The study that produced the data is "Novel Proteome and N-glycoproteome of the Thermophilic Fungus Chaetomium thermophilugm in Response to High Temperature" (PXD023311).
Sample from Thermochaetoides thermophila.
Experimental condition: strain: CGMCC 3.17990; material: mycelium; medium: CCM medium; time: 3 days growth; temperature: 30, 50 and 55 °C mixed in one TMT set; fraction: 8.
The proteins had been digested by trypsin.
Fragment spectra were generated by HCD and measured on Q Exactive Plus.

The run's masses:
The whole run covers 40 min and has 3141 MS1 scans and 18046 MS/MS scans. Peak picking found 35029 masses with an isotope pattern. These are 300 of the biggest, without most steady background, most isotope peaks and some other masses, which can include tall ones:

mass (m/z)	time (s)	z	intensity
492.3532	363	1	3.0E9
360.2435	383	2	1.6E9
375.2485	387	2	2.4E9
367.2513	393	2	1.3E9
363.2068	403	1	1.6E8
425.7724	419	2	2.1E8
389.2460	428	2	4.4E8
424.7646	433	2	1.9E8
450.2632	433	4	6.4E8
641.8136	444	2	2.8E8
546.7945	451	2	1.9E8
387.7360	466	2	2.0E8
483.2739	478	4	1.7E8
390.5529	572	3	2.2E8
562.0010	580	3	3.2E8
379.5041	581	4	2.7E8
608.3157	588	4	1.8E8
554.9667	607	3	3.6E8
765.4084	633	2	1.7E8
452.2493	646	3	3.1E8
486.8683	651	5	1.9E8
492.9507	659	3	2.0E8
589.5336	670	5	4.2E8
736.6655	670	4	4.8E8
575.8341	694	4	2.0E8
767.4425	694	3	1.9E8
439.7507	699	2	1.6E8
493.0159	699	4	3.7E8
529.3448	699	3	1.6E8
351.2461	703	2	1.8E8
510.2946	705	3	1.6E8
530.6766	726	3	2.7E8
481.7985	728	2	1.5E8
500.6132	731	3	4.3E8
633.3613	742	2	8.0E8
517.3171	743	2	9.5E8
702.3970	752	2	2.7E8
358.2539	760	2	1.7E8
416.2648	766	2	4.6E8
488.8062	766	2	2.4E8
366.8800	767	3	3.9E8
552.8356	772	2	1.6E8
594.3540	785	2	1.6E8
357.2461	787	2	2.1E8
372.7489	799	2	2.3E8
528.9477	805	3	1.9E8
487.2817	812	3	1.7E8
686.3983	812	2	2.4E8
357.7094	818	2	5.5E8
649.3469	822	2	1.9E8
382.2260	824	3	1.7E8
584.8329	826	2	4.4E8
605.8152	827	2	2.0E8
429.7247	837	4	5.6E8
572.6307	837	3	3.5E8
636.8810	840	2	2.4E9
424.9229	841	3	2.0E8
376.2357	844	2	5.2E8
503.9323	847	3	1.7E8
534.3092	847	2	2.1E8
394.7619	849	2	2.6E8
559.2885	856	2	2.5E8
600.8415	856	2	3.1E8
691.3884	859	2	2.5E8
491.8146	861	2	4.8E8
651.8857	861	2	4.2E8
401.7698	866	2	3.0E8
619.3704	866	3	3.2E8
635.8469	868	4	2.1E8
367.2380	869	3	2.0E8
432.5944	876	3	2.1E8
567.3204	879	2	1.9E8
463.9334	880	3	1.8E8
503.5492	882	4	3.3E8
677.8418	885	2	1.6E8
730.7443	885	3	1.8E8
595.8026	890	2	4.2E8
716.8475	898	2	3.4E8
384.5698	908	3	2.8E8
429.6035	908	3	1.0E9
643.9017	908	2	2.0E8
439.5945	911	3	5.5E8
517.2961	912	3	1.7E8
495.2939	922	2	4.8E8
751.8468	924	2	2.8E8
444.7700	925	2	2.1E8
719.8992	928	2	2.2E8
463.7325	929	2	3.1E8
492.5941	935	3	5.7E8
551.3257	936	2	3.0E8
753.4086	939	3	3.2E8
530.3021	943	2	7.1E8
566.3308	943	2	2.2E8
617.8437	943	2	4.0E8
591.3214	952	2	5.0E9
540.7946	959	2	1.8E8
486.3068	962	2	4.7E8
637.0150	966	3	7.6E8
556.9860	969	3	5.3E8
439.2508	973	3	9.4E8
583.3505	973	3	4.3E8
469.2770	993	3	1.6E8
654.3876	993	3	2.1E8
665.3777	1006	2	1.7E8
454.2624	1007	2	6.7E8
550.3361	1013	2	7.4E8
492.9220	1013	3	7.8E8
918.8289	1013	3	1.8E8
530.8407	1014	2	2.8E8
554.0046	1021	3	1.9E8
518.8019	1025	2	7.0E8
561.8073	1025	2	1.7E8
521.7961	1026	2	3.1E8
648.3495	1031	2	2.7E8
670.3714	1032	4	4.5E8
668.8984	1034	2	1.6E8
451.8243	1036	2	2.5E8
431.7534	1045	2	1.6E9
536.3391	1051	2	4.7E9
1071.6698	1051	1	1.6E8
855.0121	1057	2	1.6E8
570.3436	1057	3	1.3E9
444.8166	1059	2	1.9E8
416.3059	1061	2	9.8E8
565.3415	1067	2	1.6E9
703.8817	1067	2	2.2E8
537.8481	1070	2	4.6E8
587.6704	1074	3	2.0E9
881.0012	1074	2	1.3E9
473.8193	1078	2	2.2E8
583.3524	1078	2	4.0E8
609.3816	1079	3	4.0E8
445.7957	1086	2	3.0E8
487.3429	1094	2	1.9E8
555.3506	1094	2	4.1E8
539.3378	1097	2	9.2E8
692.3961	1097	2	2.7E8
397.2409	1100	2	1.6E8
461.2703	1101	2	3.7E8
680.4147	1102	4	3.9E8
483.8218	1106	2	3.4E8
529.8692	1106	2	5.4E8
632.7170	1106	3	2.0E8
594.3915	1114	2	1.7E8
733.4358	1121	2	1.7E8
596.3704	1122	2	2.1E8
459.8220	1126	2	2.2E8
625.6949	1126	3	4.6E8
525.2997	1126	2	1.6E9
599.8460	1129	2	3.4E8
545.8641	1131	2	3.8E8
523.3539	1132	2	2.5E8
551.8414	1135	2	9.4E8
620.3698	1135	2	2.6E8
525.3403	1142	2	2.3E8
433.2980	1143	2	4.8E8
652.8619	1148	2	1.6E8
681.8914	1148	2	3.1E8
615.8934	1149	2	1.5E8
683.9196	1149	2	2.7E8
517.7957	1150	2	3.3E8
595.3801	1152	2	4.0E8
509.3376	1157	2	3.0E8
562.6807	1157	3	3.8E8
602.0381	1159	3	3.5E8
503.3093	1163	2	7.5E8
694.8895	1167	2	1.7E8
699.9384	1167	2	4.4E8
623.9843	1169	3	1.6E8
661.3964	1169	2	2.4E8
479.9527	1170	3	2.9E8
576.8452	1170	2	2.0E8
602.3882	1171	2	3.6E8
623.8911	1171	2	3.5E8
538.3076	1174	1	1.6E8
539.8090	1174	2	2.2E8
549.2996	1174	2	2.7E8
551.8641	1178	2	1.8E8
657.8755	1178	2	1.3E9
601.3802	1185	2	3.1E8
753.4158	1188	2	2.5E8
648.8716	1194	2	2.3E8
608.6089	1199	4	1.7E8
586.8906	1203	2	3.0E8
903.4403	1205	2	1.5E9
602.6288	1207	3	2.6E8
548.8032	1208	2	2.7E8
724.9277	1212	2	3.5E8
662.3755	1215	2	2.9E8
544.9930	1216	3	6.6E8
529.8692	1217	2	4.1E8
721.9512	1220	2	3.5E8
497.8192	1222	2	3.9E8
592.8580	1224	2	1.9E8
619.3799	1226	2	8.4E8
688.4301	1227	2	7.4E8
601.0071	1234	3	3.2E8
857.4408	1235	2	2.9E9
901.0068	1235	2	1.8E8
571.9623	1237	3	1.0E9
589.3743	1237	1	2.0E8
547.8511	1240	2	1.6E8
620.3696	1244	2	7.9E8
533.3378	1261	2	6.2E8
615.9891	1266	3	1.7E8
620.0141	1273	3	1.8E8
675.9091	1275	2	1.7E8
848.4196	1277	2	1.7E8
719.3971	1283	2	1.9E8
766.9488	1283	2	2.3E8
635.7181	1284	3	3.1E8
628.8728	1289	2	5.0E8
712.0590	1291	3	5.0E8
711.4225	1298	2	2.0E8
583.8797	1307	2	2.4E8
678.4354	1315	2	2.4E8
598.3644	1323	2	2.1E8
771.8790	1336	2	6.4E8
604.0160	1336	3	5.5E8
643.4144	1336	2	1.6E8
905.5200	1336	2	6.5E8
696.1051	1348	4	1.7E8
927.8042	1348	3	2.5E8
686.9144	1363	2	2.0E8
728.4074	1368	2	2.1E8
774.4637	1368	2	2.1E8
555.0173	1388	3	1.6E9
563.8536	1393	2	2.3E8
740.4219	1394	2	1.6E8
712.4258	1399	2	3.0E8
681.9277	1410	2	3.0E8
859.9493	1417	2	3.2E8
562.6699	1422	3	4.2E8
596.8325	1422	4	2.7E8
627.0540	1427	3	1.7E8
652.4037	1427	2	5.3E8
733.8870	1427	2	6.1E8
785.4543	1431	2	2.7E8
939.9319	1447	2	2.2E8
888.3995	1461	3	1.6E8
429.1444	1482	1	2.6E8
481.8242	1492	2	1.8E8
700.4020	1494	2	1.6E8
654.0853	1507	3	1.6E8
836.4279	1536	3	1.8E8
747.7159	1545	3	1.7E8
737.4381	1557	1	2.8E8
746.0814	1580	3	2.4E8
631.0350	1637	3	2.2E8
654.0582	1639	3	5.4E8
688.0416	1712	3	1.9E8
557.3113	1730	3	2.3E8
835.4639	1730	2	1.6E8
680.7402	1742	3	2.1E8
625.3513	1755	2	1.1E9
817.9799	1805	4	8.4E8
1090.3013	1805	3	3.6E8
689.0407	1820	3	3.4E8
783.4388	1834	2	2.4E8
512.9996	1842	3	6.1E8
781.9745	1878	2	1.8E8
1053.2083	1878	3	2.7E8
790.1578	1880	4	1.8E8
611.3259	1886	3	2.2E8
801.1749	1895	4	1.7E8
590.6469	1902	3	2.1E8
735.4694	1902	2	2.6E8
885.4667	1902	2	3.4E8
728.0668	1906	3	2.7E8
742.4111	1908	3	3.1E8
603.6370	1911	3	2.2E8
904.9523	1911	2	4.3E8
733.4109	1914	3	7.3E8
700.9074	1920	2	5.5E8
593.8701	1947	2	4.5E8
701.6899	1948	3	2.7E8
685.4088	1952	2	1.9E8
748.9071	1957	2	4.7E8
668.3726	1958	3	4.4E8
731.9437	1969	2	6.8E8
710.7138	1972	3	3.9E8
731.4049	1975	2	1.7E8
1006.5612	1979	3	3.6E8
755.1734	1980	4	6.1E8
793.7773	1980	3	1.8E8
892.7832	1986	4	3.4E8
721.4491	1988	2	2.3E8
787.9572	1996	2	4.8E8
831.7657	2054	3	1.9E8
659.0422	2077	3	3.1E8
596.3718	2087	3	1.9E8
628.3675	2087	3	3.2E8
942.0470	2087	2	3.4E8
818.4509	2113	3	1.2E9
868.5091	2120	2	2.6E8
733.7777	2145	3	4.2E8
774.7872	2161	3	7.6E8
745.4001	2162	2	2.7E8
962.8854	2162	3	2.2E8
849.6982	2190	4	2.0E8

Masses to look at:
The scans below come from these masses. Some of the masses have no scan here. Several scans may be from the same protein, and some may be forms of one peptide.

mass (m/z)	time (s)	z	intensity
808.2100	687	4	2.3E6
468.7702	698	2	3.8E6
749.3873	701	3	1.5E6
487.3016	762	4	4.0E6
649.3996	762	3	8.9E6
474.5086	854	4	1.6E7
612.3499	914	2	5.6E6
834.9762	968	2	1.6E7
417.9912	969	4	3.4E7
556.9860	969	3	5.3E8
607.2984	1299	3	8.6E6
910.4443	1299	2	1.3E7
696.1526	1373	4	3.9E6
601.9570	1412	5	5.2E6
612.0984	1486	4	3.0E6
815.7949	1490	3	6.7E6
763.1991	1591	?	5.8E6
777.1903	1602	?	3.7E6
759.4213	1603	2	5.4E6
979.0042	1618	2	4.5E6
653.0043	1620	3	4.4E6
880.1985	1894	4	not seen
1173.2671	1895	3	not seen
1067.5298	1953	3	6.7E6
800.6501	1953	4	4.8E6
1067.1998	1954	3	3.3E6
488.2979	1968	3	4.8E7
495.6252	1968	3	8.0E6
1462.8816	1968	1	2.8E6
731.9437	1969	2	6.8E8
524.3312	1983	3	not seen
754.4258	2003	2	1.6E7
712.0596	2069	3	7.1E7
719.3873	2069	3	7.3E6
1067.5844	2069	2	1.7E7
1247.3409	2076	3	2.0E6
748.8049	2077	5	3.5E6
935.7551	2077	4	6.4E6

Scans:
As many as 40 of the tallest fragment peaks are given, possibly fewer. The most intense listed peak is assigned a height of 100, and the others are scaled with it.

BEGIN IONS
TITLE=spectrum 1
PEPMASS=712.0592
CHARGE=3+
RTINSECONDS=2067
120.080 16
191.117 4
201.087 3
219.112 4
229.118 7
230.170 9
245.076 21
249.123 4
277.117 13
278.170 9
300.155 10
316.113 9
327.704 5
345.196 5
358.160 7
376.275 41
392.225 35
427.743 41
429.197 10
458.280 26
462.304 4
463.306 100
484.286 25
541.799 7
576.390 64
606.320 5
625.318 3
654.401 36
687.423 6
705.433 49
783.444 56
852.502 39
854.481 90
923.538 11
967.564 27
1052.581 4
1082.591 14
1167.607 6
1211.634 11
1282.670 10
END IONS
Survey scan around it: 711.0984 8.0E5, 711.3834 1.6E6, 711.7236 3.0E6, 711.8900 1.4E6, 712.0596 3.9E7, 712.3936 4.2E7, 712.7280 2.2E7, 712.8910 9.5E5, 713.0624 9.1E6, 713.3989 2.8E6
Best candidate: [+229.1629]-DIPVEAIDEAFEISK[+229.1629], 99%
Fragment annotation:
ion	m/z
y2	463.306
b6	854.481
y3	576.390
b5	783.444
y4	705.433
y1	376.275
y5	852.502
b4	654.401
b7	967.564
b2	458.280
DE internal	245.076
Imm-F	120.080
b8	1082.591
FE internal	277.117
y6	923.538
b9	1211.634
b10	1282.670
VEA internal	300.155
EAID internal	429.197
whole tag	230.170
DEA internal	316.113
IDE internal	358.160
VE internal	229.118
y8	1167.607
y4-H2O	687.423
b1	345.196
FE-CO internal	249.123
AF-CO internal	191.117
AF internal	219.112
y7	1052.581
EA internal	201.087
PVEAID internal	625.318

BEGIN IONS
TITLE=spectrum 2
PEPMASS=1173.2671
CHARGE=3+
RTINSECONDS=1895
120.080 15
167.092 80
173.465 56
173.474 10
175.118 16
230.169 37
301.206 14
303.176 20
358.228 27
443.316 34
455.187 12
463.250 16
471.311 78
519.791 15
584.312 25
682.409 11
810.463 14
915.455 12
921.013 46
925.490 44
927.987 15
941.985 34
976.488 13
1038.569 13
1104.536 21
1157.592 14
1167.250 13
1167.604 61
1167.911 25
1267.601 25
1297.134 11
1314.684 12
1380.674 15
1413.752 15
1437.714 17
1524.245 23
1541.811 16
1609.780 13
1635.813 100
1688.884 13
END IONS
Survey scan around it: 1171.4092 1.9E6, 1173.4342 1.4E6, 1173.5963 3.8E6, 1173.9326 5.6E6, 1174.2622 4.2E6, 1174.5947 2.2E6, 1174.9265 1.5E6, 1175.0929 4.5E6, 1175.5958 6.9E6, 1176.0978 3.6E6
Best candidate: [+229.1629]-AGLPNQDLEFVQFH[+57.0215]PTGIYGAGC[+57.0215]LITEGAR, 90%
Fragment annotation:
ion	m/z
y16	1635.813
b3	471.311
b9	1167.604
b7	925.490
whole tag	230.169
b14 2+	941.985
a3	443.316
b2	358.228
y12	1267.601
y27 2+	1524.245
y11	1104.536
y3	303.176
y14	1437.714
b12	1541.811
y1	175.118
y13	1380.674
b11	1413.752
Imm-F	120.080
b6	810.463
b1	301.206
prec-H2O 3+	1167.250
b8	1038.569
b13	1688.884
y9	976.488
b10	1314.684
PNQD internal	455.187
y17 2+	915.455
y23 2+	1297.134
b5	682.409

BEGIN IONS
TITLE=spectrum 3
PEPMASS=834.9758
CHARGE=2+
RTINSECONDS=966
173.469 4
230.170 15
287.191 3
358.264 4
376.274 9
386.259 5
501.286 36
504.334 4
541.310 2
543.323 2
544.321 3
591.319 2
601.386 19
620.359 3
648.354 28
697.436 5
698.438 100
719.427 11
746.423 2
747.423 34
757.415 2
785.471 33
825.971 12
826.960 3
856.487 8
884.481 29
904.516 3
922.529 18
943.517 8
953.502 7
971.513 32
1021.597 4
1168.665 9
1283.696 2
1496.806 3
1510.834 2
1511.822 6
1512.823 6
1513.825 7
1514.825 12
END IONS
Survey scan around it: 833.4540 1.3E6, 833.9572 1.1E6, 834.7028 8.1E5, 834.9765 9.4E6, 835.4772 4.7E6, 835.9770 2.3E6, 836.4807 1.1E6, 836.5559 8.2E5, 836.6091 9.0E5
Best candidate: [+229.1629]-GVDFVHSPPQK[+229.1629], 99%
Fragment annotation:
ion	m/z
y4	698.438
b3	501.286
b5	747.423
y5	785.471
b7	971.513
b6	884.481
b4	648.354
y3	601.386
y6	922.529
whole tag	230.170
prec-H2O 2+	825.971
a5	719.427
y1	376.274
y8	1168.665
a7	943.517
a6	856.487
b7-H2O	953.502
b2	386.259
y2	504.334
y7	1021.597
a2	358.264
a4	620.359
b1	287.191
y6-H2O	904.516
y9	1283.696

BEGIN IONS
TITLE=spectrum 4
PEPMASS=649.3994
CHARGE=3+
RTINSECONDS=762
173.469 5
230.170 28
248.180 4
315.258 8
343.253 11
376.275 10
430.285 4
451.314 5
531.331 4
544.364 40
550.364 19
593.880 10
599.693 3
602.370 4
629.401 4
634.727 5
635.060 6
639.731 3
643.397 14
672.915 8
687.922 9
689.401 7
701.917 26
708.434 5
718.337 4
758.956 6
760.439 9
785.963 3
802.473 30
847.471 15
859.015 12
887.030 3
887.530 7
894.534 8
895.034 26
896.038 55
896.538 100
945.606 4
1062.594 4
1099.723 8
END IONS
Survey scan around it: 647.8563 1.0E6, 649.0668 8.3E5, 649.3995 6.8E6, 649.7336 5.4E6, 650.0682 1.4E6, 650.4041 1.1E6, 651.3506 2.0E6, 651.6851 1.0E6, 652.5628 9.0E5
Best candidate: [+229.1629]-ISTASASPTK[+229.1629]PAK[+229.1629], 99%
Fragment annotation:
ion	m/z
y3	544.364
y12 2+	802.473
whole tag	230.170
b10 2+	701.917
y6 2+	550.364
b7	847.471
prec-H2O 3+	643.397
b1	343.253
y7 2+	593.880
y1	376.275
b6	760.439
a1	315.258
y9 2+	672.915
y6	1099.723
b5	689.401
y11 2+	758.956
y10 2+	708.434
y4 2+	451.314
b4	602.370
b2	430.285
b3	531.331
y8 2+	629.401
b12 2+	785.963

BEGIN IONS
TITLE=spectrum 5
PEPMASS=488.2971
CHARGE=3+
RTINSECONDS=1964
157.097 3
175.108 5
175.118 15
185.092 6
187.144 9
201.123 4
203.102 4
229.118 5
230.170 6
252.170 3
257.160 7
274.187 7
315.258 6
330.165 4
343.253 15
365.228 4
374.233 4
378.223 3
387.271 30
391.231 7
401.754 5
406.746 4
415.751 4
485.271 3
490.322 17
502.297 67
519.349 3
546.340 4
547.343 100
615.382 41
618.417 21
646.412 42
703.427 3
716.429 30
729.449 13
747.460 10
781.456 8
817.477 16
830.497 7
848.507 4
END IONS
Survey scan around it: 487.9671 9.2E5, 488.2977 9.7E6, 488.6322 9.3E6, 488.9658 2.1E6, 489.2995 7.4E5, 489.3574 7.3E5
Best candidate: [+229.1629]-LFGVTTLDIVR, 99%
Fragment annotation:
ion	m/z
b3	547.343
y4	502.297
b4	646.412
y5	615.382
y3	387.271
y6	716.429
a4	618.417
b2	490.322
y7	817.477
b1	343.253
y1	175.118
b5-H2O	729.449
b5	747.460
b6-H2O	830.497
y2-NH3	257.160
y2	274.187
TT-H2O internal	185.092
whole tag	230.170
a1	315.258
LD internal	229.118
TT-CO internal	175.108
b6	848.507
VT internal	201.123
TT internal	203.102
TLD internal	330.165
y4-NH3	485.271
GV internal	157.097
a3	519.349

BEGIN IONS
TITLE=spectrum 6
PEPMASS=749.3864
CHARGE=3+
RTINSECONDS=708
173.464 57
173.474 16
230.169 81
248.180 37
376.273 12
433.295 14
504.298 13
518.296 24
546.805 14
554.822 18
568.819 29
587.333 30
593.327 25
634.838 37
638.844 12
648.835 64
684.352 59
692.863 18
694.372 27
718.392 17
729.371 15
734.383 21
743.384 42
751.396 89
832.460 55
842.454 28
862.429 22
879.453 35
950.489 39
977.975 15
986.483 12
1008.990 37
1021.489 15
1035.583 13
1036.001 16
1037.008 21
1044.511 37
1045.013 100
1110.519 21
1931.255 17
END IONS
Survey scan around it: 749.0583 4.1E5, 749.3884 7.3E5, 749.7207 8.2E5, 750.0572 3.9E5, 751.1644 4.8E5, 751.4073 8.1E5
Best candidate: [+229.1629]-AGSAAPGTPGATGSTPEETK[+229.1629] at M+1, 55% or none of these, 45%
Fragment annotation:
ion	m/z
whole tag	230.169
y5	832.460
prec-NH3 3+	743.384
b5	587.333
b8	842.454
y4-NH3	718.392
y1	376.273

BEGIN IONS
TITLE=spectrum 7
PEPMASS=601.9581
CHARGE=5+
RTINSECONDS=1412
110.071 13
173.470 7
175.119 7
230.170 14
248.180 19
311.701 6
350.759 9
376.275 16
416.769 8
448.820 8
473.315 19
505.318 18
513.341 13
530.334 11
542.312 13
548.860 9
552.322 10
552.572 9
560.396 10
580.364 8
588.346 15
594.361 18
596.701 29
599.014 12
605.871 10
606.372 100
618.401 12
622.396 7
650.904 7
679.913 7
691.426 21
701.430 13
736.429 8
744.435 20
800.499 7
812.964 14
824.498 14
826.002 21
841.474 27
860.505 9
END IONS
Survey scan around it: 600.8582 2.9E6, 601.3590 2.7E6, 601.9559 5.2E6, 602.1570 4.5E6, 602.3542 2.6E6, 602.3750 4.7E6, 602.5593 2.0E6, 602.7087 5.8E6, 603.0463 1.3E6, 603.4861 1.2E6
Best candidate: [+229.1629]-LK[+229.1629]PVEADIGHESIE[+57.0215]VLDK[+229.1629]IR, 30% or [+229.1629]-LK[+229.1629]PVEADIGHESIEVLD[+57.0215]K[+229.1629]IR, 25% or [+229.1629]-LK[+229.1629]PVEADIGH[+57.0215]ESIEVLDK[+229.1629]IR, 10% or [+229.1629]-LK[+229.1629]PVEADIGHE[+57.0215]SIEVLDK[+229.1629]IR, 5% or none of these, 30%
Fragment annotation under the best match:
ion	m/z
b7 2+	606.372
y12 2+	841.474
b9 2+	691.426
y10 2+	744.435
whole tag	230.170
y11 2+	812.964
b5 2+	513.341
y11 3+	542.312
Imm-H	110.071
y13 3+	599.014
b6 2+	548.860
b2 2+	350.759
b4 2+	448.820
y9 2+	679.913
y1	175.119

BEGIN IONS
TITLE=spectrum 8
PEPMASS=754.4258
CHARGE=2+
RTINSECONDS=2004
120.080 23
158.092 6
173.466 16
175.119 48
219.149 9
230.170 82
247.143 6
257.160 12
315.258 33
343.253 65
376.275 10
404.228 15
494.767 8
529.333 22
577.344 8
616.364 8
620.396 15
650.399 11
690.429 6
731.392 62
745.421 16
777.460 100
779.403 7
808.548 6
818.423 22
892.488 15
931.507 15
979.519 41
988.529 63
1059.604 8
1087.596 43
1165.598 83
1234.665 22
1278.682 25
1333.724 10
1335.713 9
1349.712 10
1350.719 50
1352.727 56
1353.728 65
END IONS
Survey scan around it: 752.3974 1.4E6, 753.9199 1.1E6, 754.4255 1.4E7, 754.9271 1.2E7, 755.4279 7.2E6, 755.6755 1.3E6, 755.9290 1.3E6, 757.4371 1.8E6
Best candidate: [+229.1629]-LWSDSLGVFVR, 99%
Fragment annotation:
ion	m/z
y7	777.460
y10	1165.598
whole tag	230.170
b1	343.253
b7	988.529
b4	731.392
y1	175.119
b8	1087.596
y9	979.519
a1	315.258
Imm-F	120.080
b2	529.333
b5	818.423
b9	1234.665
prec-H2O 2+	745.421
y8	892.488
y3-NH3	404.228
b6	931.507
y2-NH3	257.160
b10	1333.724
VF-CO internal	219.149
y5	577.344
a8	1059.604
b3	616.364
VF internal	247.143
y6	690.429
y1-NH3	158.092

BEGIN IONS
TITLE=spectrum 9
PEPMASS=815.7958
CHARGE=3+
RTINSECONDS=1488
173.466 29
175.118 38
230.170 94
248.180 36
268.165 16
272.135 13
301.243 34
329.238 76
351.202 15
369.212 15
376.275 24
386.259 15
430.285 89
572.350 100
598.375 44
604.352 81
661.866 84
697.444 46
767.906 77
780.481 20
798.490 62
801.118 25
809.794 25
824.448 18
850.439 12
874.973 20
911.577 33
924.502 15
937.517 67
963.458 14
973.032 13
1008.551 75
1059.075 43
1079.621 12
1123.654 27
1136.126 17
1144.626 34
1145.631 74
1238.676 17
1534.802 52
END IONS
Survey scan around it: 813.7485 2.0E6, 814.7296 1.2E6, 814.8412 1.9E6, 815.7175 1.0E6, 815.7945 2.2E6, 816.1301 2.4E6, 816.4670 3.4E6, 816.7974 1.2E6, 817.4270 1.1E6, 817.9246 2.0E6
Best candidate: [+229.1629]-VTPAVTIPDDK[+229.1629]YDALVNR, 99%
Fragment annotation:
ion	m/z
y5	572.350
whole tag	230.170
b2	430.285
y9 2+	661.866
y8 2+	604.352
y11 2+	767.906
b1	329.238
y16 2+	1008.551
b13 2+	937.517
b6	798.490
y11	1534.802
b5	697.444
b4	598.375
y17 2+	1059.075
y1	175.118
a1	301.243
b7	911.577
b9	1123.654
prec-H2O 3+	809.794
b6-H2O	780.481
y13 2+	874.973
y12 2+	824.448
b17 2+	1136.126
b10	1238.676
PAV internal	268.165
y14 2+	924.502
TPAV internal	369.212
PDDK[+229.1629]YD internal	963.458
b14 2+	973.032
y2-NH3	272.135
y7	850.439

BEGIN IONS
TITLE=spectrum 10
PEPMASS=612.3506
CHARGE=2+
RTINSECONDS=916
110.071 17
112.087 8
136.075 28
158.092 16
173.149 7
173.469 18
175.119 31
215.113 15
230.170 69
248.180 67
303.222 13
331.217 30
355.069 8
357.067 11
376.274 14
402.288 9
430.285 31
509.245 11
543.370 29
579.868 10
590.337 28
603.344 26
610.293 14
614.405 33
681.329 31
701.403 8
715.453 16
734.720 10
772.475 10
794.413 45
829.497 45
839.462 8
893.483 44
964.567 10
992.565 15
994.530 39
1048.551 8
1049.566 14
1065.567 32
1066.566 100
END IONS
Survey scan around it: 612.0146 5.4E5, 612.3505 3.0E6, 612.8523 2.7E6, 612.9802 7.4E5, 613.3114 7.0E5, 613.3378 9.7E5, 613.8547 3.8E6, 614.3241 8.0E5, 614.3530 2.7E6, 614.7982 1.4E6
Best candidate: [+229.1629]-TVLATGGYGR, 99%
Fragment annotation:
ion	m/z
whole tag	230.170
y8	794.413
b7	829.497
y9	893.483
b4	614.405
y7	681.329
b2	430.285
y1	175.119
b1	331.217
b3	543.370
Imm-Y	136.075
prec-H2O 2+	603.344
y1-NH3	158.092
b5	715.453
y2-NH3	215.113
b8	992.565
y6	610.293
a1	303.222
y5	509.245
b6	772.475
a8	964.567
a2	402.288
Imm-R-NH3	112.087

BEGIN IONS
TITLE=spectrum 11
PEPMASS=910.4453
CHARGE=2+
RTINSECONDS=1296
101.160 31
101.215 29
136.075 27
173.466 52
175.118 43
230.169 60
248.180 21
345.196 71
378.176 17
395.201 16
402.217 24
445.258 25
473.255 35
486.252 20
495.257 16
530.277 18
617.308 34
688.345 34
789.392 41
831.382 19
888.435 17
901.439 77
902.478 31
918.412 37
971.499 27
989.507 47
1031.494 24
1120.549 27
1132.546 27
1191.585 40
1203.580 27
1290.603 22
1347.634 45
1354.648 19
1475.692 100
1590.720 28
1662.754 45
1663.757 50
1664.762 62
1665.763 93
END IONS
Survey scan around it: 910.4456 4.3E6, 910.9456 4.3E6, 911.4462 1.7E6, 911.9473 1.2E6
Best candidate: [+229.1629]-DGAGSATLSMAYAGYR, 99%
Fragment annotation:
ion	m/z
y15	1475.692
prec-H2O 2+	901.439
b1	345.196
whole tag	230.169
b9	989.507
y13	1347.634
y1	175.118
b7	789.392
b11	1191.585
y8	918.412
b3	473.255
b6	688.345
b5	617.308
b8	902.478
Imm-Y	136.075
y10	1132.546
b10	1120.549
y11	1203.580
b9-H2O	971.499
a3	445.258
y9	1031.494
b2	402.217
y12	1290.603
b12	1354.648
y7	831.382
b4	530.277
y3-NH3	378.176
y3	395.201

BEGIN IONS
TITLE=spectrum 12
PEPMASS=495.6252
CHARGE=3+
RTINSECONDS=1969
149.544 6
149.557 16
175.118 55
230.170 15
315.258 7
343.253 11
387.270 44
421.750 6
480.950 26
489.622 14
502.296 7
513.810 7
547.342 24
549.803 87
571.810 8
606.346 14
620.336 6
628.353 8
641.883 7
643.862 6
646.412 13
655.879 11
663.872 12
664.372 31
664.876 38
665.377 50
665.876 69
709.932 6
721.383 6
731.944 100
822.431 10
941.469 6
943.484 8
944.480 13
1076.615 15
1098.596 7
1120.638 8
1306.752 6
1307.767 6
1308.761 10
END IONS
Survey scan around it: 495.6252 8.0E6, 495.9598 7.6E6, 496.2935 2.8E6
Compared with scan 5, this peptide measures about 21.98 Da heavier. Recurring here: that scan's b1, b3, b4, y1 and y3.
Best candidate: [+229.1629]-LFGVTTLDIVR + a sodium ion in place of a proton (+21.982 Da) (site open), 90%
Fragment annotation:
ion	m/z
y1	175.118
y3	387.270
b3	547.342
whole tag	230.170
prec-H2O 3+	489.622
b4	646.412
b1	343.253
y7-NH3	822.431
y10 2+	571.810
a1	315.258
b8	1098.596
y6-NH3	721.383
y5-NH3	620.336

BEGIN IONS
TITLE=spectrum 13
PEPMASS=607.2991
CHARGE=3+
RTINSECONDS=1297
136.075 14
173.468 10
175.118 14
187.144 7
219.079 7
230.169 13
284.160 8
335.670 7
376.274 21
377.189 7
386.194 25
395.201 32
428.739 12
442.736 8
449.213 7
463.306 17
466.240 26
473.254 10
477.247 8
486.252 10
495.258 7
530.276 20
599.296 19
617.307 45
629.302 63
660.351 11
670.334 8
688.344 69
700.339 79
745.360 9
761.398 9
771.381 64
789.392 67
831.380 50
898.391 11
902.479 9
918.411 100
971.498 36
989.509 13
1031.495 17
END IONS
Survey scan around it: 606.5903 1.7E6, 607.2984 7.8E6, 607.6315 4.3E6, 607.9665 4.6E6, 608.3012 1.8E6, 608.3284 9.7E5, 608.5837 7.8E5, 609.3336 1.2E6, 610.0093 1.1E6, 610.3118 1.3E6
The same neutral mass as scan 11, in a different charge state and at about the same time. The peaks in common include that scan's b7, b8, b9, y1, y3, y7, y8 and y9.
Best candidate: [+229.1629]-DGAGSATLSMAYAGYR, 99%
Fragment annotation:
ion	m/z
y8	918.411
y6	700.339
b6	688.344
b7	789.392
b7-H2O	771.381
y5	629.302
y7	831.380
b5	617.307
b9-H2O	971.498
y3	395.201
y4	466.240
b4	530.276
b5-H2O	599.296
y9	1031.495
y1	175.118
Imm-Y	136.075
b9	989.509
whole tag	230.169
a6	660.351
b3	473.254
b8	902.479
a7	761.398
b6-H2O	670.334
y4-NH3	449.213
y3-H2O	377.189
SM internal	219.079

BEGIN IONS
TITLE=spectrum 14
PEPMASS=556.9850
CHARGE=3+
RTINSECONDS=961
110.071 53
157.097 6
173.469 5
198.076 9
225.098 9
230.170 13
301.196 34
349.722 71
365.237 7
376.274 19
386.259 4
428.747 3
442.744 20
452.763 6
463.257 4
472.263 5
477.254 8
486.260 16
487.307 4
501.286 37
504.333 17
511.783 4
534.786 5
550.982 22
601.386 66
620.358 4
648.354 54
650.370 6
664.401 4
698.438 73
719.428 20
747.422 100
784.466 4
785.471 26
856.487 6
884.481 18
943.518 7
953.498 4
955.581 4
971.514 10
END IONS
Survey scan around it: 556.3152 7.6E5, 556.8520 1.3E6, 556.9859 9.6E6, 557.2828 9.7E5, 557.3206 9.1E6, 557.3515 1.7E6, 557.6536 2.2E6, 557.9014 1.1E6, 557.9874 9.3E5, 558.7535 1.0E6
Same neutral mass as scan 3, in a different charge state and at about the same time. Recurring here: that scan's b5, b6, b7, y1, y2, y3, y4 and y5.
Best candidate: [+229.1629]-GVDFVHSPPQK[+229.1629], 99%
Fragment annotation:
ion	m/z
b5	747.422
y4	698.438
y4 2+	349.722
y3	601.386
b4	648.354
Imm-H	110.071
b3	501.286
y3 2+	301.196
y5	785.471
prec-H2O 3+	550.982
a5	719.428
b6 2+	442.744
y1	376.274
b6	884.481
y2	504.333
b7 2+	486.260
whole tag	230.170
b7	971.514
HS internal	225.098
b7-H2O 2+	477.254
a7	943.518
y6-H2O 2+	452.763
a6	856.487
b8 2+	534.786
a4	620.358
b2	386.259
b7-H2O	953.498
y2-NH3	487.307

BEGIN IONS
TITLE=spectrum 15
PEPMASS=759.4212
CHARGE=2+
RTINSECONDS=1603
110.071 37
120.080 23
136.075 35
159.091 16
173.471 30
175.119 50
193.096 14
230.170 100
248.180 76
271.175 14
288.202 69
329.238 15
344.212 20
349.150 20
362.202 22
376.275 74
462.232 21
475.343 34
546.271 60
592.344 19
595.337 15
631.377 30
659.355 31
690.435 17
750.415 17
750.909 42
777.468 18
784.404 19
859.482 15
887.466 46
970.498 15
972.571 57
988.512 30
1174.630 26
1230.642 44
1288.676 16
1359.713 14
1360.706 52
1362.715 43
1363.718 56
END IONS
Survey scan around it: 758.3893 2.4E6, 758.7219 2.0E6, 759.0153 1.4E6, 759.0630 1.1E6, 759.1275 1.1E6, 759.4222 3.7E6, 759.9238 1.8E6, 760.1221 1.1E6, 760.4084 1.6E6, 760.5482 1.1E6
Best candidate: [+229.1629]-NSDLVETLELR, 99%
Fragment annotation:
ion	m/z
whole tag	230.170
y2	288.202
b3	546.271
y8	972.571
y1	175.119
b6	887.466
b9	1230.642
prec-NH3 2+	750.909
b4	659.355
y5	631.377
b7	988.512
y10	1174.630
b1	344.212
prec-H2O 2+	750.415
b7-H2O	970.498
y7	859.482
y2-NH3	271.175

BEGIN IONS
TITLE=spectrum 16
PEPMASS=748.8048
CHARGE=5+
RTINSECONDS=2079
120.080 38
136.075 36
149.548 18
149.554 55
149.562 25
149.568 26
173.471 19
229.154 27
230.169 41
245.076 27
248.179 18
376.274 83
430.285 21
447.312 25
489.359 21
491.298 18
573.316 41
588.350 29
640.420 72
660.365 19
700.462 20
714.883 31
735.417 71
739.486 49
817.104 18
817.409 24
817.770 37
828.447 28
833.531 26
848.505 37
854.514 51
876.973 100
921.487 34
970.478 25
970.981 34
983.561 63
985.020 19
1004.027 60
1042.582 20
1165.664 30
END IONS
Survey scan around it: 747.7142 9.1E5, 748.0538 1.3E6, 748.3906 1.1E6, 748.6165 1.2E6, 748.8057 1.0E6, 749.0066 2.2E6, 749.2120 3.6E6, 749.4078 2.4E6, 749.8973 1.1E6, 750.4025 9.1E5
Best candidate: [+229.1629]-LSPLVDELSLYDVVNTPGVAADLSH[+57.0215]ISSNAK[+229.1629], 40% or none of these, 60%
Fragment annotation:
ion	m/z
y15 2+	876.973
y1	376.274
b4	640.420
y5	735.417
b7	983.561
b6	854.514
b5	739.486
whole tag	230.169
y6	848.505
Imm-Y	136.075
y11 2+	714.883
b9-H2O	1165.664
y14 2+	828.447
DE internal	245.076
y2	447.312
b2	430.285
y7	1042.582

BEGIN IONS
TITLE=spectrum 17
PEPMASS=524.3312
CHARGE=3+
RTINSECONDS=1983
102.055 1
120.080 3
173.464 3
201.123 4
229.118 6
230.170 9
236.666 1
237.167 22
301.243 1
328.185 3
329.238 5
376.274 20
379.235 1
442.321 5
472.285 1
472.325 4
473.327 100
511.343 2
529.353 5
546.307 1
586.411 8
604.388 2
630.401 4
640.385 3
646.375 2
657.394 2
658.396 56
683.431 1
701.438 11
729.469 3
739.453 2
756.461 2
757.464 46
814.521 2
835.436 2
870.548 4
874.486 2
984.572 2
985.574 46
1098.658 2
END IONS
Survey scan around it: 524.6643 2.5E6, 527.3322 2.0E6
Best candidate: [+229.1629]-VLSEVLDLPK[+229.1629], 99%
Fragment annotation:
ion	m/z
y2	473.327
b4	658.396
b7	985.574
b5	757.464
y2 2+	237.167
y1	376.274
y4	701.438
whole tag	230.170
y3	586.411
EV internal	229.118
b3	529.353
b2	442.321
b1	329.238
a4	630.401
b6	870.548
LS internal	201.123
a5	729.469
b4-H2O	640.385
VLD internal	328.185
b3-H2O	511.343
y5	814.521
b5-H2O	739.453
b8	1098.658
y4-H2O	683.431
a1	301.243
Imm-E	102.055

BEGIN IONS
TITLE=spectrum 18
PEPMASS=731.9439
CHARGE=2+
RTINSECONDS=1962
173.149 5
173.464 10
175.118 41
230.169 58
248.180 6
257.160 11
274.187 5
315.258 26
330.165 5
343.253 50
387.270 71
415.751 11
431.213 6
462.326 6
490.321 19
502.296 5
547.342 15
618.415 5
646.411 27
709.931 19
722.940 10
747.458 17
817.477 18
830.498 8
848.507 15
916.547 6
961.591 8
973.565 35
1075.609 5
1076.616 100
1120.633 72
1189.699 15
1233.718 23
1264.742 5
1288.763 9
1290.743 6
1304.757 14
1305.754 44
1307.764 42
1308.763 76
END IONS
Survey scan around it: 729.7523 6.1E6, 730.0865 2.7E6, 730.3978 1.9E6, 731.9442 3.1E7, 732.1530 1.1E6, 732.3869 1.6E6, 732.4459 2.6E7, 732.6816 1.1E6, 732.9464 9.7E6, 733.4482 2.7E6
The same neutral mass as scan 5, in a different charge state and at about the same time. Shared peaks include scan 5's b4, b5, b6, y1, y2, y3, y4 and y7.
Best candidate: [+229.1629]-LFGVTTLDIVR, 99%
Fragment annotation:
ion	m/z
b8	1076.616
y10	1120.633
y3	387.270
whole tag	230.169
b1	343.253
y1	175.118
y9	973.565
b4	646.411
a1	315.258
b2	490.321
y7	817.477
b5	747.458
b3	547.342
b9	1189.699
b6	848.507
y2-NH3	257.160
prec-H2O 2+	722.940
b10	1288.763
b6-H2O	830.498
b7	961.591
y8	916.547
a2	462.326
TTLD internal	431.213
y2	274.187
a4	618.415
TLD internal	330.165
y4	502.296

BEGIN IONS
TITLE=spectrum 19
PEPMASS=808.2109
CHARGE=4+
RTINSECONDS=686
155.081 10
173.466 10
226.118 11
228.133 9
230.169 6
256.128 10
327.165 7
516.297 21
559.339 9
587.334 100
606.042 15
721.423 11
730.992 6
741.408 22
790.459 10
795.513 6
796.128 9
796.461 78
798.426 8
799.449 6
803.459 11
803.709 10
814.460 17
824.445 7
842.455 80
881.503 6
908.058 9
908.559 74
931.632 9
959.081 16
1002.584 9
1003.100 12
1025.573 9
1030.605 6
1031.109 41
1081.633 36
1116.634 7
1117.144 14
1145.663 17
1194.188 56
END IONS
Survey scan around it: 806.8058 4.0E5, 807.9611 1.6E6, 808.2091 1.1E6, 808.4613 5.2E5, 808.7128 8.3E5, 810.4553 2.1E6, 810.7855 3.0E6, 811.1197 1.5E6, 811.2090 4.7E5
Best candidate: [+229.1629]-AGSAAPGTPGATGSTPEETK[+229.1629]APTK[+229.1629]K[+229.1629] at M+1, 99%
Fragment annotation:
ion	m/z
b5	587.334
b8	842.455
y17 3+	796.461
y10 2+	908.559
y17 2+	1194.188
y13 2+	1031.109
y14 2+	1081.633
b7	741.408
b4	516.297
y16 2+	1145.663
a8	814.460
y11 2+	959.081
y10 3+	606.042
y15 2+	1117.144
prec-H2O 4+	803.459
y14 3+	721.423
APG internal	226.118
PGT internal	256.128
PG internal	155.081
prec-NH3 4+	803.709
y4	931.632
a5	559.339
SAAP internal	327.165
b8-H2O	824.445
y20 3+	881.503
y7 2+	730.992
whole tag	230.169
y8 2+	795.513

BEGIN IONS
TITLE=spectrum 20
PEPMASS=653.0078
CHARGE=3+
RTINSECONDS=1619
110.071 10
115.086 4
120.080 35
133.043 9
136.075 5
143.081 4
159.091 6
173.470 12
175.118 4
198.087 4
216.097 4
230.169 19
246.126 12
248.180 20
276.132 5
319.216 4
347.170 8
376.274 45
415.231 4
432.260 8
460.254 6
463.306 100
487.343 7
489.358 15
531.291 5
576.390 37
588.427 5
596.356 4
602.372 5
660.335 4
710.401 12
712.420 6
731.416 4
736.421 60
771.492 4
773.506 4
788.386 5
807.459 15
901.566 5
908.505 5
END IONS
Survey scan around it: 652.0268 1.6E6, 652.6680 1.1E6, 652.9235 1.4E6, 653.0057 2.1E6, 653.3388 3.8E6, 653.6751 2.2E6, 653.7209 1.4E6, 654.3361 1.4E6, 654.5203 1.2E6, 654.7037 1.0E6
Best candidate: AAFGLAEAGFNTAC[+57.0215]ISK[+229.1629], 99%
Fragment annotation:
ion	m/z
y2	463.306
y4	736.421
y1	376.274
y3	576.390
Imm-F	120.080
whole tag	230.169
y5	807.459
Imm-C(cam)	133.043
b4	347.170
a5	432.260
b5	460.254
b9	788.386
AFG internal	276.132
b6	531.291
y6	908.505
NT internal	216.097
NT-H2O internal	198.087
b7	660.335
b2	143.081
a2	115.086

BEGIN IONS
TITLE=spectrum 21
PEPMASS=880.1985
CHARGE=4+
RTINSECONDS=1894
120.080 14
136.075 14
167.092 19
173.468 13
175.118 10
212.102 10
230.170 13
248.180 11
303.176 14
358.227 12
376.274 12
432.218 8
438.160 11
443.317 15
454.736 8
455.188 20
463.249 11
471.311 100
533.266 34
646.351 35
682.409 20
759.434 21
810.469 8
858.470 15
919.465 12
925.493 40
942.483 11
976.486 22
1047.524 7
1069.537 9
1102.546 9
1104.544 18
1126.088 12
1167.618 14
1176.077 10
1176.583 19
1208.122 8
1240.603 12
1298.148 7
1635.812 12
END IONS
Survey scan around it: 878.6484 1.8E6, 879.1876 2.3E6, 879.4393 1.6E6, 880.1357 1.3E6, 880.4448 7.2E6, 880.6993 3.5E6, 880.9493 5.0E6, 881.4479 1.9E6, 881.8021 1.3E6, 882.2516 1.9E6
Same neutral mass as scan 2, at another charge and at about the same time. Recurring here: that scan's b6, b7, b9, y1, y3, y9, y11 and y16.
Best candidate: [+229.1629]-AGLPNQDLEFVQFH[+57.0215]PTGIYGAGC[+57.0215]LITEGAR, 70% or none of these, 30%
Fragment annotation:
ion	m/z
b3	471.311
b7	925.493
y6	646.351
y5	533.266
y9	976.486
y7	759.434
b5	682.409
PNQD internal	455.188
y21 2+ isotope	1176.583
y11	1104.544
a3	443.317
b9	1167.618
Imm-F	120.080
y3	303.176
Imm-Y	136.075
whole tag	230.170
y16	1635.812
y22 2+	1240.603
b18 2+	1126.088
y8	919.465
b2	358.227
y21 2+	1176.077
y1	175.118
PN internal	212.102
b17 2+	1069.537
y20 2+	1102.546
b6	810.469
y4	432.218
y10	1047.524

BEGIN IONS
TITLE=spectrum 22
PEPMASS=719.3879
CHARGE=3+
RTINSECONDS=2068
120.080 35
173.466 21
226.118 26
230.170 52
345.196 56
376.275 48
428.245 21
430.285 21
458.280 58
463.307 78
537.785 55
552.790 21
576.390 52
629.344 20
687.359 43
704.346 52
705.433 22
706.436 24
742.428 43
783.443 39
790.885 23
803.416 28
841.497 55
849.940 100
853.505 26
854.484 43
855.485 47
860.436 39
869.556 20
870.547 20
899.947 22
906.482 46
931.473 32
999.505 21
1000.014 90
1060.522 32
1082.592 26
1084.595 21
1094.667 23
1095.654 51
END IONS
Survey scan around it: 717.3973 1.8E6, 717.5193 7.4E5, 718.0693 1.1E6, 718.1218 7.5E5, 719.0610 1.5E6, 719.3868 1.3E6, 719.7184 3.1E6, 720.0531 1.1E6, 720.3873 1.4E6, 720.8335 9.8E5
Against scan 1, this peptide measures about 21.99 Da heavier. Recurring here: scan 1's b2, b5, b6, b8, y1, y2, y3 and y4.
Best candidate: [+229.1629]-DIPVEAIDEAFEISK[+229.1629] + a sodium ion in place of a proton (+21.982 Da) (site open), 90%
Fragment annotation:
ion	m/z
y13 2+	849.940
y2	463.307
b2	458.280
b1	345.196
y7 2+	537.785
y3	576.390
whole tag	230.170
y1	376.275
b6 isotope	855.485
y14 2+	906.482
y10 2+	687.359
b6	854.484
b5	783.443
Imm-F	120.080
b8	1082.592
y4	705.433
a2	430.285

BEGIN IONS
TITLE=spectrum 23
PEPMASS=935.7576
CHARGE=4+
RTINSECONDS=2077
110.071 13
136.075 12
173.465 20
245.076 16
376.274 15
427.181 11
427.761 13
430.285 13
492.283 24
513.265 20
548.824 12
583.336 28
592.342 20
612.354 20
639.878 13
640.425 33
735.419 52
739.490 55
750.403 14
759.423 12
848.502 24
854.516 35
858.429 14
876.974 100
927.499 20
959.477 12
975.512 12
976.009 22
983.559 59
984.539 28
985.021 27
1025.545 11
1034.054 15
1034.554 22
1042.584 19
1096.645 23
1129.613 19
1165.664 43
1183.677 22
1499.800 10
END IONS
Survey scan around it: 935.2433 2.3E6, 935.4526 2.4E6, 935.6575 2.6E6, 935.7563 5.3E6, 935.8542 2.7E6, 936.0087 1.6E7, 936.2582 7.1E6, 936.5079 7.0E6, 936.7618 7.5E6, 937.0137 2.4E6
Best candidate: [+229.1629]-LSPLVDELSLYDVVNTPGVAADLSH[+57.0215]ISSNAK[+229.1629], 90%
Fragment annotation:
ion	m/z
y15 2+	876.974
b7	983.559
b5	739.490
y5	735.419
b9-H2O	1165.664
b6	854.516
b4	640.425
y6	848.502
b8	1096.645
y17-NH3 2+	976.009
b9	1183.677
y18 2+ isotope	1034.554
y16 2+	927.499
y8	1129.613
y7	1042.584
DE internal	245.076
y1	376.274
y18 2+	1034.054
y12 2+	750.403
Imm-H	110.071
b2	430.285
y17-H2O 2+	975.512
Imm-Y	136.075
y12	1499.800

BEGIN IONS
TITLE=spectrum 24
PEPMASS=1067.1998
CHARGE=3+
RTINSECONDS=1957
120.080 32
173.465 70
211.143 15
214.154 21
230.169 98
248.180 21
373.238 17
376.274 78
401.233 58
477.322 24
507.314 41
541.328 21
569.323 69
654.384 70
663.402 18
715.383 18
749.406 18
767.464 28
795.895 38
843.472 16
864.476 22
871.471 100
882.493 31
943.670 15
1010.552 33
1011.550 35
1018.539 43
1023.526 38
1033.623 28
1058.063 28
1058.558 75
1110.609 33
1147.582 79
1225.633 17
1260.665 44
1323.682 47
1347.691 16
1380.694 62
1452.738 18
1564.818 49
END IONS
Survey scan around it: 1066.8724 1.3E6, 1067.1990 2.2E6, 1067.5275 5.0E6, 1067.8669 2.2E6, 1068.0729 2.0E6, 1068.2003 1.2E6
Best candidate: [+229.1629]-LQEDGVFELSNEASAGPSEQDIFMK[+229.1629], 99%
Fragment annotation:
ion	m/z
b6	871.471
whole tag	230.169
b8	1147.582
y1	376.274
y3	654.384
y10	1380.694
y9	1323.682
b9	1260.665
b7	1018.539
y2	507.314
y6 isotope	1011.550
y6	1010.552
Imm-F	120.080
y5	882.493
y4	767.464
y5-H2O	864.476
b4	715.383
b10	1347.691
a6	843.472

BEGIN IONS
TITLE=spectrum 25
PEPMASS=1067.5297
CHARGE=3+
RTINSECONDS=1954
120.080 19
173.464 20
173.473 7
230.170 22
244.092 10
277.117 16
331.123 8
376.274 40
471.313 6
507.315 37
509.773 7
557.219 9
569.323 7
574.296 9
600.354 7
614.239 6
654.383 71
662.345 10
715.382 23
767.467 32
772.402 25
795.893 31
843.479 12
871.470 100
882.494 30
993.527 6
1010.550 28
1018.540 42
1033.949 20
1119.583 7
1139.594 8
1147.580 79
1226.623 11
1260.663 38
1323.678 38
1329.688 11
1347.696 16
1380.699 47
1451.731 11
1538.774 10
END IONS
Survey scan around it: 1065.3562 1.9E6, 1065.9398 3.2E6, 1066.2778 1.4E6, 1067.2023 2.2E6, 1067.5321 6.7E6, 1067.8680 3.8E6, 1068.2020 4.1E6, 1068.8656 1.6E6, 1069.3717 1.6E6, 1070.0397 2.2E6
Best candidate: [+229.1629]-LQEDGVFELSNEASAGPSEQDIFMK[+229.1629] at M+1, 98%
Fragment annotation:
ion	m/z
b6	871.470
b8	1147.580
y3	654.383
y10	1380.699
b7	1018.540
y1	376.274
y9	1323.678
b9	1260.663
y2	507.315
y4	767.467
y5	882.494
y6	1010.550
b5	772.402
b4	715.382
whole tag	230.170
Imm-F	120.080
FE internal	277.117
b10	1347.696
a6	843.479
y11	1451.731
y8	1226.623
b10-H2O	1329.688
y9 2+	662.345
NE internal	244.092
y12	1538.774
PSEQD internal	557.219
SNE internal	331.123
y7	1139.594
b3	600.354
a8	1119.583
b2	471.313
y6-NH3	993.527

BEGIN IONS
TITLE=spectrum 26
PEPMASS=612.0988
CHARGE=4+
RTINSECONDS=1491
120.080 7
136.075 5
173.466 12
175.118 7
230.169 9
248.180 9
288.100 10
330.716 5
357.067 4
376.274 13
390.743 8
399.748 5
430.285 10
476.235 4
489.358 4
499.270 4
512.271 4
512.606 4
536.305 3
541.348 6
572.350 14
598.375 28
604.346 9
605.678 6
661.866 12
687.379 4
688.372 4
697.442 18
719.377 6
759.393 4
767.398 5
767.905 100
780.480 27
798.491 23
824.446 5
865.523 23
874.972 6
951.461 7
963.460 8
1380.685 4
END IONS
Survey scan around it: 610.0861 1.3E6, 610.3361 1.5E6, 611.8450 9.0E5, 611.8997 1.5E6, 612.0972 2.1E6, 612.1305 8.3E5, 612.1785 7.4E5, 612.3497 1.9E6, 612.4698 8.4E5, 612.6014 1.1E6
The same neutral mass as scan 9, at another charge and at about the same time. Recurring here: that scan's b6, y1, y5, y8 2+, y9 2+, y11 2+, y12 2+ and y13 2+.
Best candidate: [+229.1629]-VTPAVTIPDDK[+229.1629]YDALVNR, 99%
Fragment annotation:
ion	m/z
y11 2+	767.905
b4	598.375
b6-H2O	780.480
b6	798.491
b5	697.442
y5	572.350
y9 2+	661.866
b2	430.285
whole tag	230.169
y8 2+	604.346
PDDK[+229.1629]YD internal	963.460
y1	175.118
y13 2+	874.972
y10 2+	719.377
Imm-Y	136.075
y12 2+	824.446
y6	687.379
y11 3+ isotope	512.606
y11-NH3 2+	759.393
y11 3+	512.271

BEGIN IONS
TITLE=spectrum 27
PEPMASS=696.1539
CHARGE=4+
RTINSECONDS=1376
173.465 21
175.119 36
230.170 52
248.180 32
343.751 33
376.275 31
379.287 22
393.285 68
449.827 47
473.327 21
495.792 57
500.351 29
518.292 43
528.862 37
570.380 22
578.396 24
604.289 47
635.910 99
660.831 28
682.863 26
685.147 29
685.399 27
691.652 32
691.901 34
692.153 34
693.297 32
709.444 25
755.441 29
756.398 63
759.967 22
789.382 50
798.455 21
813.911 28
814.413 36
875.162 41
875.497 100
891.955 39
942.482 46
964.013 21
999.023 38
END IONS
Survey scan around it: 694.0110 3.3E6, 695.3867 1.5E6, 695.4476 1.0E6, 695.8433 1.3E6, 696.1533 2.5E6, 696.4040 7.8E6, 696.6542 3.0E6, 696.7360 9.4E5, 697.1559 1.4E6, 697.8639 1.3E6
Best candidate: [+229.1629]-K[+229.1629]VVLTGVDFTASDK[+229.1629]DETLR, 99%
Fragment annotation:
ion	m/z
b8 2+	635.910
b3 2+	393.285
y11 2+	756.398
y6 2+	495.792
whole tag	230.170
b4 2+	449.827
y15 2+	942.482
y4	518.292
y14 2+	891.955
y16 2+	999.023
b6 2+	528.862
y1	175.119
y12 2+ isotope	814.413
prec-NH3 4+ isotope	692.153
prec-NH3 4+	691.901
b2 2+	343.751
prec-H2O 4+	691.652
b15 3+	755.441
b5 2+	500.351
y12 2+	813.911
y10 2+	682.863
b9 2+	709.444
b7 2+	578.396
b10 2+	759.967
b16 3+	798.455

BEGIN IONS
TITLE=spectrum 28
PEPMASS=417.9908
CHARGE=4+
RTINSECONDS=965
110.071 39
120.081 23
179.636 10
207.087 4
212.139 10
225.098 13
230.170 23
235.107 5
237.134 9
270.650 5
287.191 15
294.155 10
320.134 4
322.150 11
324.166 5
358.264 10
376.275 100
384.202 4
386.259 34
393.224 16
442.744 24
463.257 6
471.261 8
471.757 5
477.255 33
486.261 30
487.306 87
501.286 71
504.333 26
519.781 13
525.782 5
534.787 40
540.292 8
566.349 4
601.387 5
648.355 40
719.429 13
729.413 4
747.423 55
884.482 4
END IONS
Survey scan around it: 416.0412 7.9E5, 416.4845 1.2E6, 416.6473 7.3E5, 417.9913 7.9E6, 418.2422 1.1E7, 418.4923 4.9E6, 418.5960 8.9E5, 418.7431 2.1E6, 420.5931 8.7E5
Same neutral mass as scan 14, in a different charge state and at about the same time. The peaks in common include that scan's b5, b6, b6 2+, b7 2+, b8 2+, y1, y2 and y3.
Best candidate: [+229.1629]-GVDFVHSPPQK[+229.1629], 99%
Fragment annotation:
ion	m/z
y1	376.275
y2-NH3	487.306
b3	501.286
b5	747.423
b4	648.355
b8 2+	534.787
Imm-H	110.071
b2	386.259
b7-H2O 2+	477.255
b7 2+	486.261
y2	504.333
b6 2+	442.744
whole tag	230.170
Imm-F	120.081
b1	287.191
a5	719.429
HS internal	225.098
HSP internal	322.150
a2	358.264
VH internal	237.134
VHS internal	324.166
y3	601.387
b8-H2O 2+	525.782
HS-H2O internal	207.087
b5-H2O	729.413
FVH internal	384.202
b6	884.482

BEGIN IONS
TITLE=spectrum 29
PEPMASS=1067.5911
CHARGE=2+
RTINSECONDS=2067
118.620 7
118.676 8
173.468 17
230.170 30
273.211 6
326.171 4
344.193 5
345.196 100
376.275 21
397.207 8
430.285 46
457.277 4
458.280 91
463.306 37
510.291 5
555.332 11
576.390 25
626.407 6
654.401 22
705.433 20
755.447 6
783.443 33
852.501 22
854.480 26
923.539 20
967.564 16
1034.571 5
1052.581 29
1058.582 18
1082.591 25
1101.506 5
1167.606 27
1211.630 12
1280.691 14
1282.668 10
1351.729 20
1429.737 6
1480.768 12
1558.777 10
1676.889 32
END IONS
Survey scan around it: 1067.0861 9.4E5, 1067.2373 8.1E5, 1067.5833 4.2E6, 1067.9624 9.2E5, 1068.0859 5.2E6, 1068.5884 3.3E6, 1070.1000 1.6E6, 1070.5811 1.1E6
The same neutral mass as scan 1, in a different charge state and at about the same time. Recurring here: scan 1's y1, y2, y3, y4, y5, y6, y7 and y8.
Best candidate: [+229.1629]-DIPVEAIDEAFEISK[+229.1629], 90%
Fragment annotation:
ion	m/z
b1	345.196
b2	458.280
a2	430.285
y2	463.306
b5	783.443
y13	1676.889
whole tag	230.170
y7	1052.581
y8	1167.606
b6	854.480
b8	1082.591
y3	576.390
b4	654.401
y5	852.501
y1	376.275
y6	923.539
y10	1351.729
y4	705.433
prec-H2O 2+	1058.582
b7	967.564
y9	1280.691
b9	1211.630
y11	1480.768
b3	555.332
b10	1282.668
b12	1558.777
PVEA internal	397.207
a5	755.447
b11	1429.737
a4	626.407
PVEAI internal	510.291
y7-H2O	1034.571
PVE internal	326.171

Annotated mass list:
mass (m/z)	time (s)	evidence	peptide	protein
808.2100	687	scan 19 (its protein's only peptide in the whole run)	[+229.1629]-AGSAAPGTPGATGSTPEETK[+229.1629]APTK[+229.1629]K[+229.1629] at M+1	Transcription initiation factor TFIID subunit 4 (G0RYH5) (rests on one peptide)
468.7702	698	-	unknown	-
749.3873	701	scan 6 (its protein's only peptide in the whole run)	[+229.1629]-AGSAAPGTPGATGSTPEETK[+229.1629] at M+1 (uncertain)	Transcription initiation factor TFIID subunit 4 (G0RYH5), if the peptide is right (rests on one peptide)
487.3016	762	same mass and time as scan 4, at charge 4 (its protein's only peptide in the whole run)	[+229.1629]-ISTASASPTK[+229.1629]PAK[+229.1629]	Receptor-like protein (G0SGX7) (rests on one peptide)
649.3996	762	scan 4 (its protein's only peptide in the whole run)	[+229.1629]-ISTASASPTK[+229.1629]PAK[+229.1629]	Receptor-like protein (G0SGX7) (rests on one peptide)
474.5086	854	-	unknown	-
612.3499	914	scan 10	[+229.1629]-TVLATGGYGR	Succinate dehydrogenase [ubiquinone] flavoprotein subunit, mitochondrial (G0SCP6)
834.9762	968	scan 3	[+229.1629]-GVDFVHSPPQK[+229.1629]	Malate dehydrogenase (G0SHJ7)
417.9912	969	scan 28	[+229.1629]-GVDFVHSPPQK[+229.1629]	Malate dehydrogenase (G0SHJ7)
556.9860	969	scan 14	[+229.1629]-GVDFVHSPPQK[+229.1629]	Malate dehydrogenase (G0SHJ7)
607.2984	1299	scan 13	[+229.1629]-DGAGSATLSMAYAGYR	Malate dehydrogenase (G0SHJ7)
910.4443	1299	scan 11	[+229.1629]-DGAGSATLSMAYAGYR	Malate dehydrogenase (G0SHJ7)
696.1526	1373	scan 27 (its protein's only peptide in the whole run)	[+229.1629]-K[+229.1629]VVLTGVDFTASDK[+229.1629]DETLR	RNA recognition motif-containing protein (G0S5V0) (rests on one peptide)
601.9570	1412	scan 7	[+229.1629]-LK[+229.1629]PVEADIGHESIE[+57.0215]VLDK[+229.1629]IR (only a guess)	Succinate dehydrogenase [ubiquinone] flavoprotein subunit, mitochondrial (G0SCP6), if the peptide is right
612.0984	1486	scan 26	[+229.1629]-VTPAVTIPDDK[+229.1629]YDALVNR	Malate dehydrogenase (G0SHJ7)
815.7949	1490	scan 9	[+229.1629]-VTPAVTIPDDK[+229.1629]YDALVNR	Malate dehydrogenase (G0SHJ7)
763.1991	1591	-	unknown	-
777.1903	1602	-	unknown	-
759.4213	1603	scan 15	[+229.1629]-NSDLVETLELR	Succinate dehydrogenase [ubiquinone] flavoprotein subunit, mitochondrial (G0SCP6)
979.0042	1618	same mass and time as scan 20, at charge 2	AAFGLAEAGFNTAC[+57.0215]ISK[+229.1629]	Succinate dehydrogenase [ubiquinone] flavoprotein subunit, mitochondrial (G0SCP6)
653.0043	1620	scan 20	AAFGLAEAGFNTAC[+57.0215]ISK[+229.1629]	Succinate dehydrogenase [ubiquinone] flavoprotein subunit, mitochondrial (G0SCP6)
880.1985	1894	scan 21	[+229.1629]-AGLPNQDLEFVQFH[+57.0215]PTGIYGAGC[+57.0215]LITEGAR (uncertain)	Succinate dehydrogenase [ubiquinone] flavoprotein subunit, mitochondrial (G0SCP6), if the peptide is right
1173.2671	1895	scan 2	[+229.1629]-AGLPNQDLEFVQFH[+57.0215]PTGIYGAGC[+57.0215]LITEGAR	Succinate dehydrogenase [ubiquinone] flavoprotein subunit, mitochondrial (G0SCP6)
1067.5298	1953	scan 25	[+229.1629]-LQEDGVFELSNEASAGPSEQDIFMK[+229.1629] at M+1	Large ribosomal subunit protein bL28m (G0RYU6)
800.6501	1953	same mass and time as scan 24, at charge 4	[+229.1629]-LQEDGVFELSNEASAGPSEQDIFMK[+229.1629]	Large ribosomal subunit protein bL28m (G0RYU6)
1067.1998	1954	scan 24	[+229.1629]-LQEDGVFELSNEASAGPSEQDIFMK[+229.1629]	Large ribosomal subunit protein bL28m (G0RYU6)
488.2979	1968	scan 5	[+229.1629]-LFGVTTLDIVR	Malate dehydrogenase (G0SHJ7)
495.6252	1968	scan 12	[+229.1629]-LFGVTTLDIVR, carrying a sodium ion in place of a proton (+21.982 Da) at an undetermined site	Malate dehydrogenase (G0SHJ7)
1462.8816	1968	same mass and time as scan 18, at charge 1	[+229.1629]-LFGVTTLDIVR	Malate dehydrogenase (G0SHJ7)
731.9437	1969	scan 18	[+229.1629]-LFGVTTLDIVR	Malate dehydrogenase (G0SHJ7)
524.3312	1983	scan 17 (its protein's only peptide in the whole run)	[+229.1629]-VLSEVLDLPK[+229.1629]	YggU-like protein (G0S2K3) (rests on one peptide)
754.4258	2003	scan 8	[+229.1629]-LWSDSLGVFVR	Large ribosomal subunit protein bL28m (G0RYU6)
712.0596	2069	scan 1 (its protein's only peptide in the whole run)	[+229.1629]-DIPVEAIDEAFEISK[+229.1629]	Fe2OG dioxygenase domain-containing protein (G0SG45) (rests on one peptide)
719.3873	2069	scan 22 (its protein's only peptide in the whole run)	[+229.1629]-DIPVEAIDEAFEISK[+229.1629] + a sodium ion in place of a proton (+21.982 Da) (site open)	Fe2OG dioxygenase domain-containing protein (G0SG45) (rests on one peptide)
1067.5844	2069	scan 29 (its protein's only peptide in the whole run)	[+229.1629]-DIPVEAIDEAFEISK[+229.1629]	Fe2OG dioxygenase domain-containing protein (G0SG45) (rests on one peptide)
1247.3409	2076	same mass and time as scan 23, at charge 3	[+229.1629]-LSPLVDELSLYDVVNTPGVAADLSH[+57.0215]ISSNAK[+229.1629]	Malate dehydrogenase (G0SHJ7)
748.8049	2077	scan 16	[+229.1629]-LSPLVDELSLYDVVNTPGVAADLSH[+57.0215]ISSNAK[+229.1629] (only a guess)	Malate dehydrogenase (G0SHJ7), if the peptide is right
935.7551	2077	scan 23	[+229.1629]-LSPLVDELSLYDVVNTPGVAADLSH[+57.0215]ISSNAK[+229.1629]	Malate dehydrogenase (G0SHJ7)

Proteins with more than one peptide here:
- Scans 2, 10, 15 and 20: 4 peptides of Succinate dehydrogenase [ubiquinone] flavoprotein subunit, mitochondrial (CTHT_0057970, G0SCP6, Chaetomium thermophilum). These scans cover residues 77-93, 253-262, 284-313 and 561-571 of its 649 residues. Scans 7 and 21 may belong here too.
- Scans 3, 5, 9, 11, 12, 13, 14, 18, 23, 26 and 28: 5 peptides of Malate dehydrogenase (CTHT_0070260, G0SHJ7, Chaetomium thermophilum). These scans cover residues 23-53, 144-154, 191-208, 221-236 and 320-330 of its 330 residues. Scan 16 may belong here too.
- Scans 8, 24 and 25: 2 peptides of Large ribosomal subunit protein bL28m (CTHT_0000620, G0RYU6, Chaetomium thermophilum). These scans cover residues 103-113 and 205-229 of its 236 residues.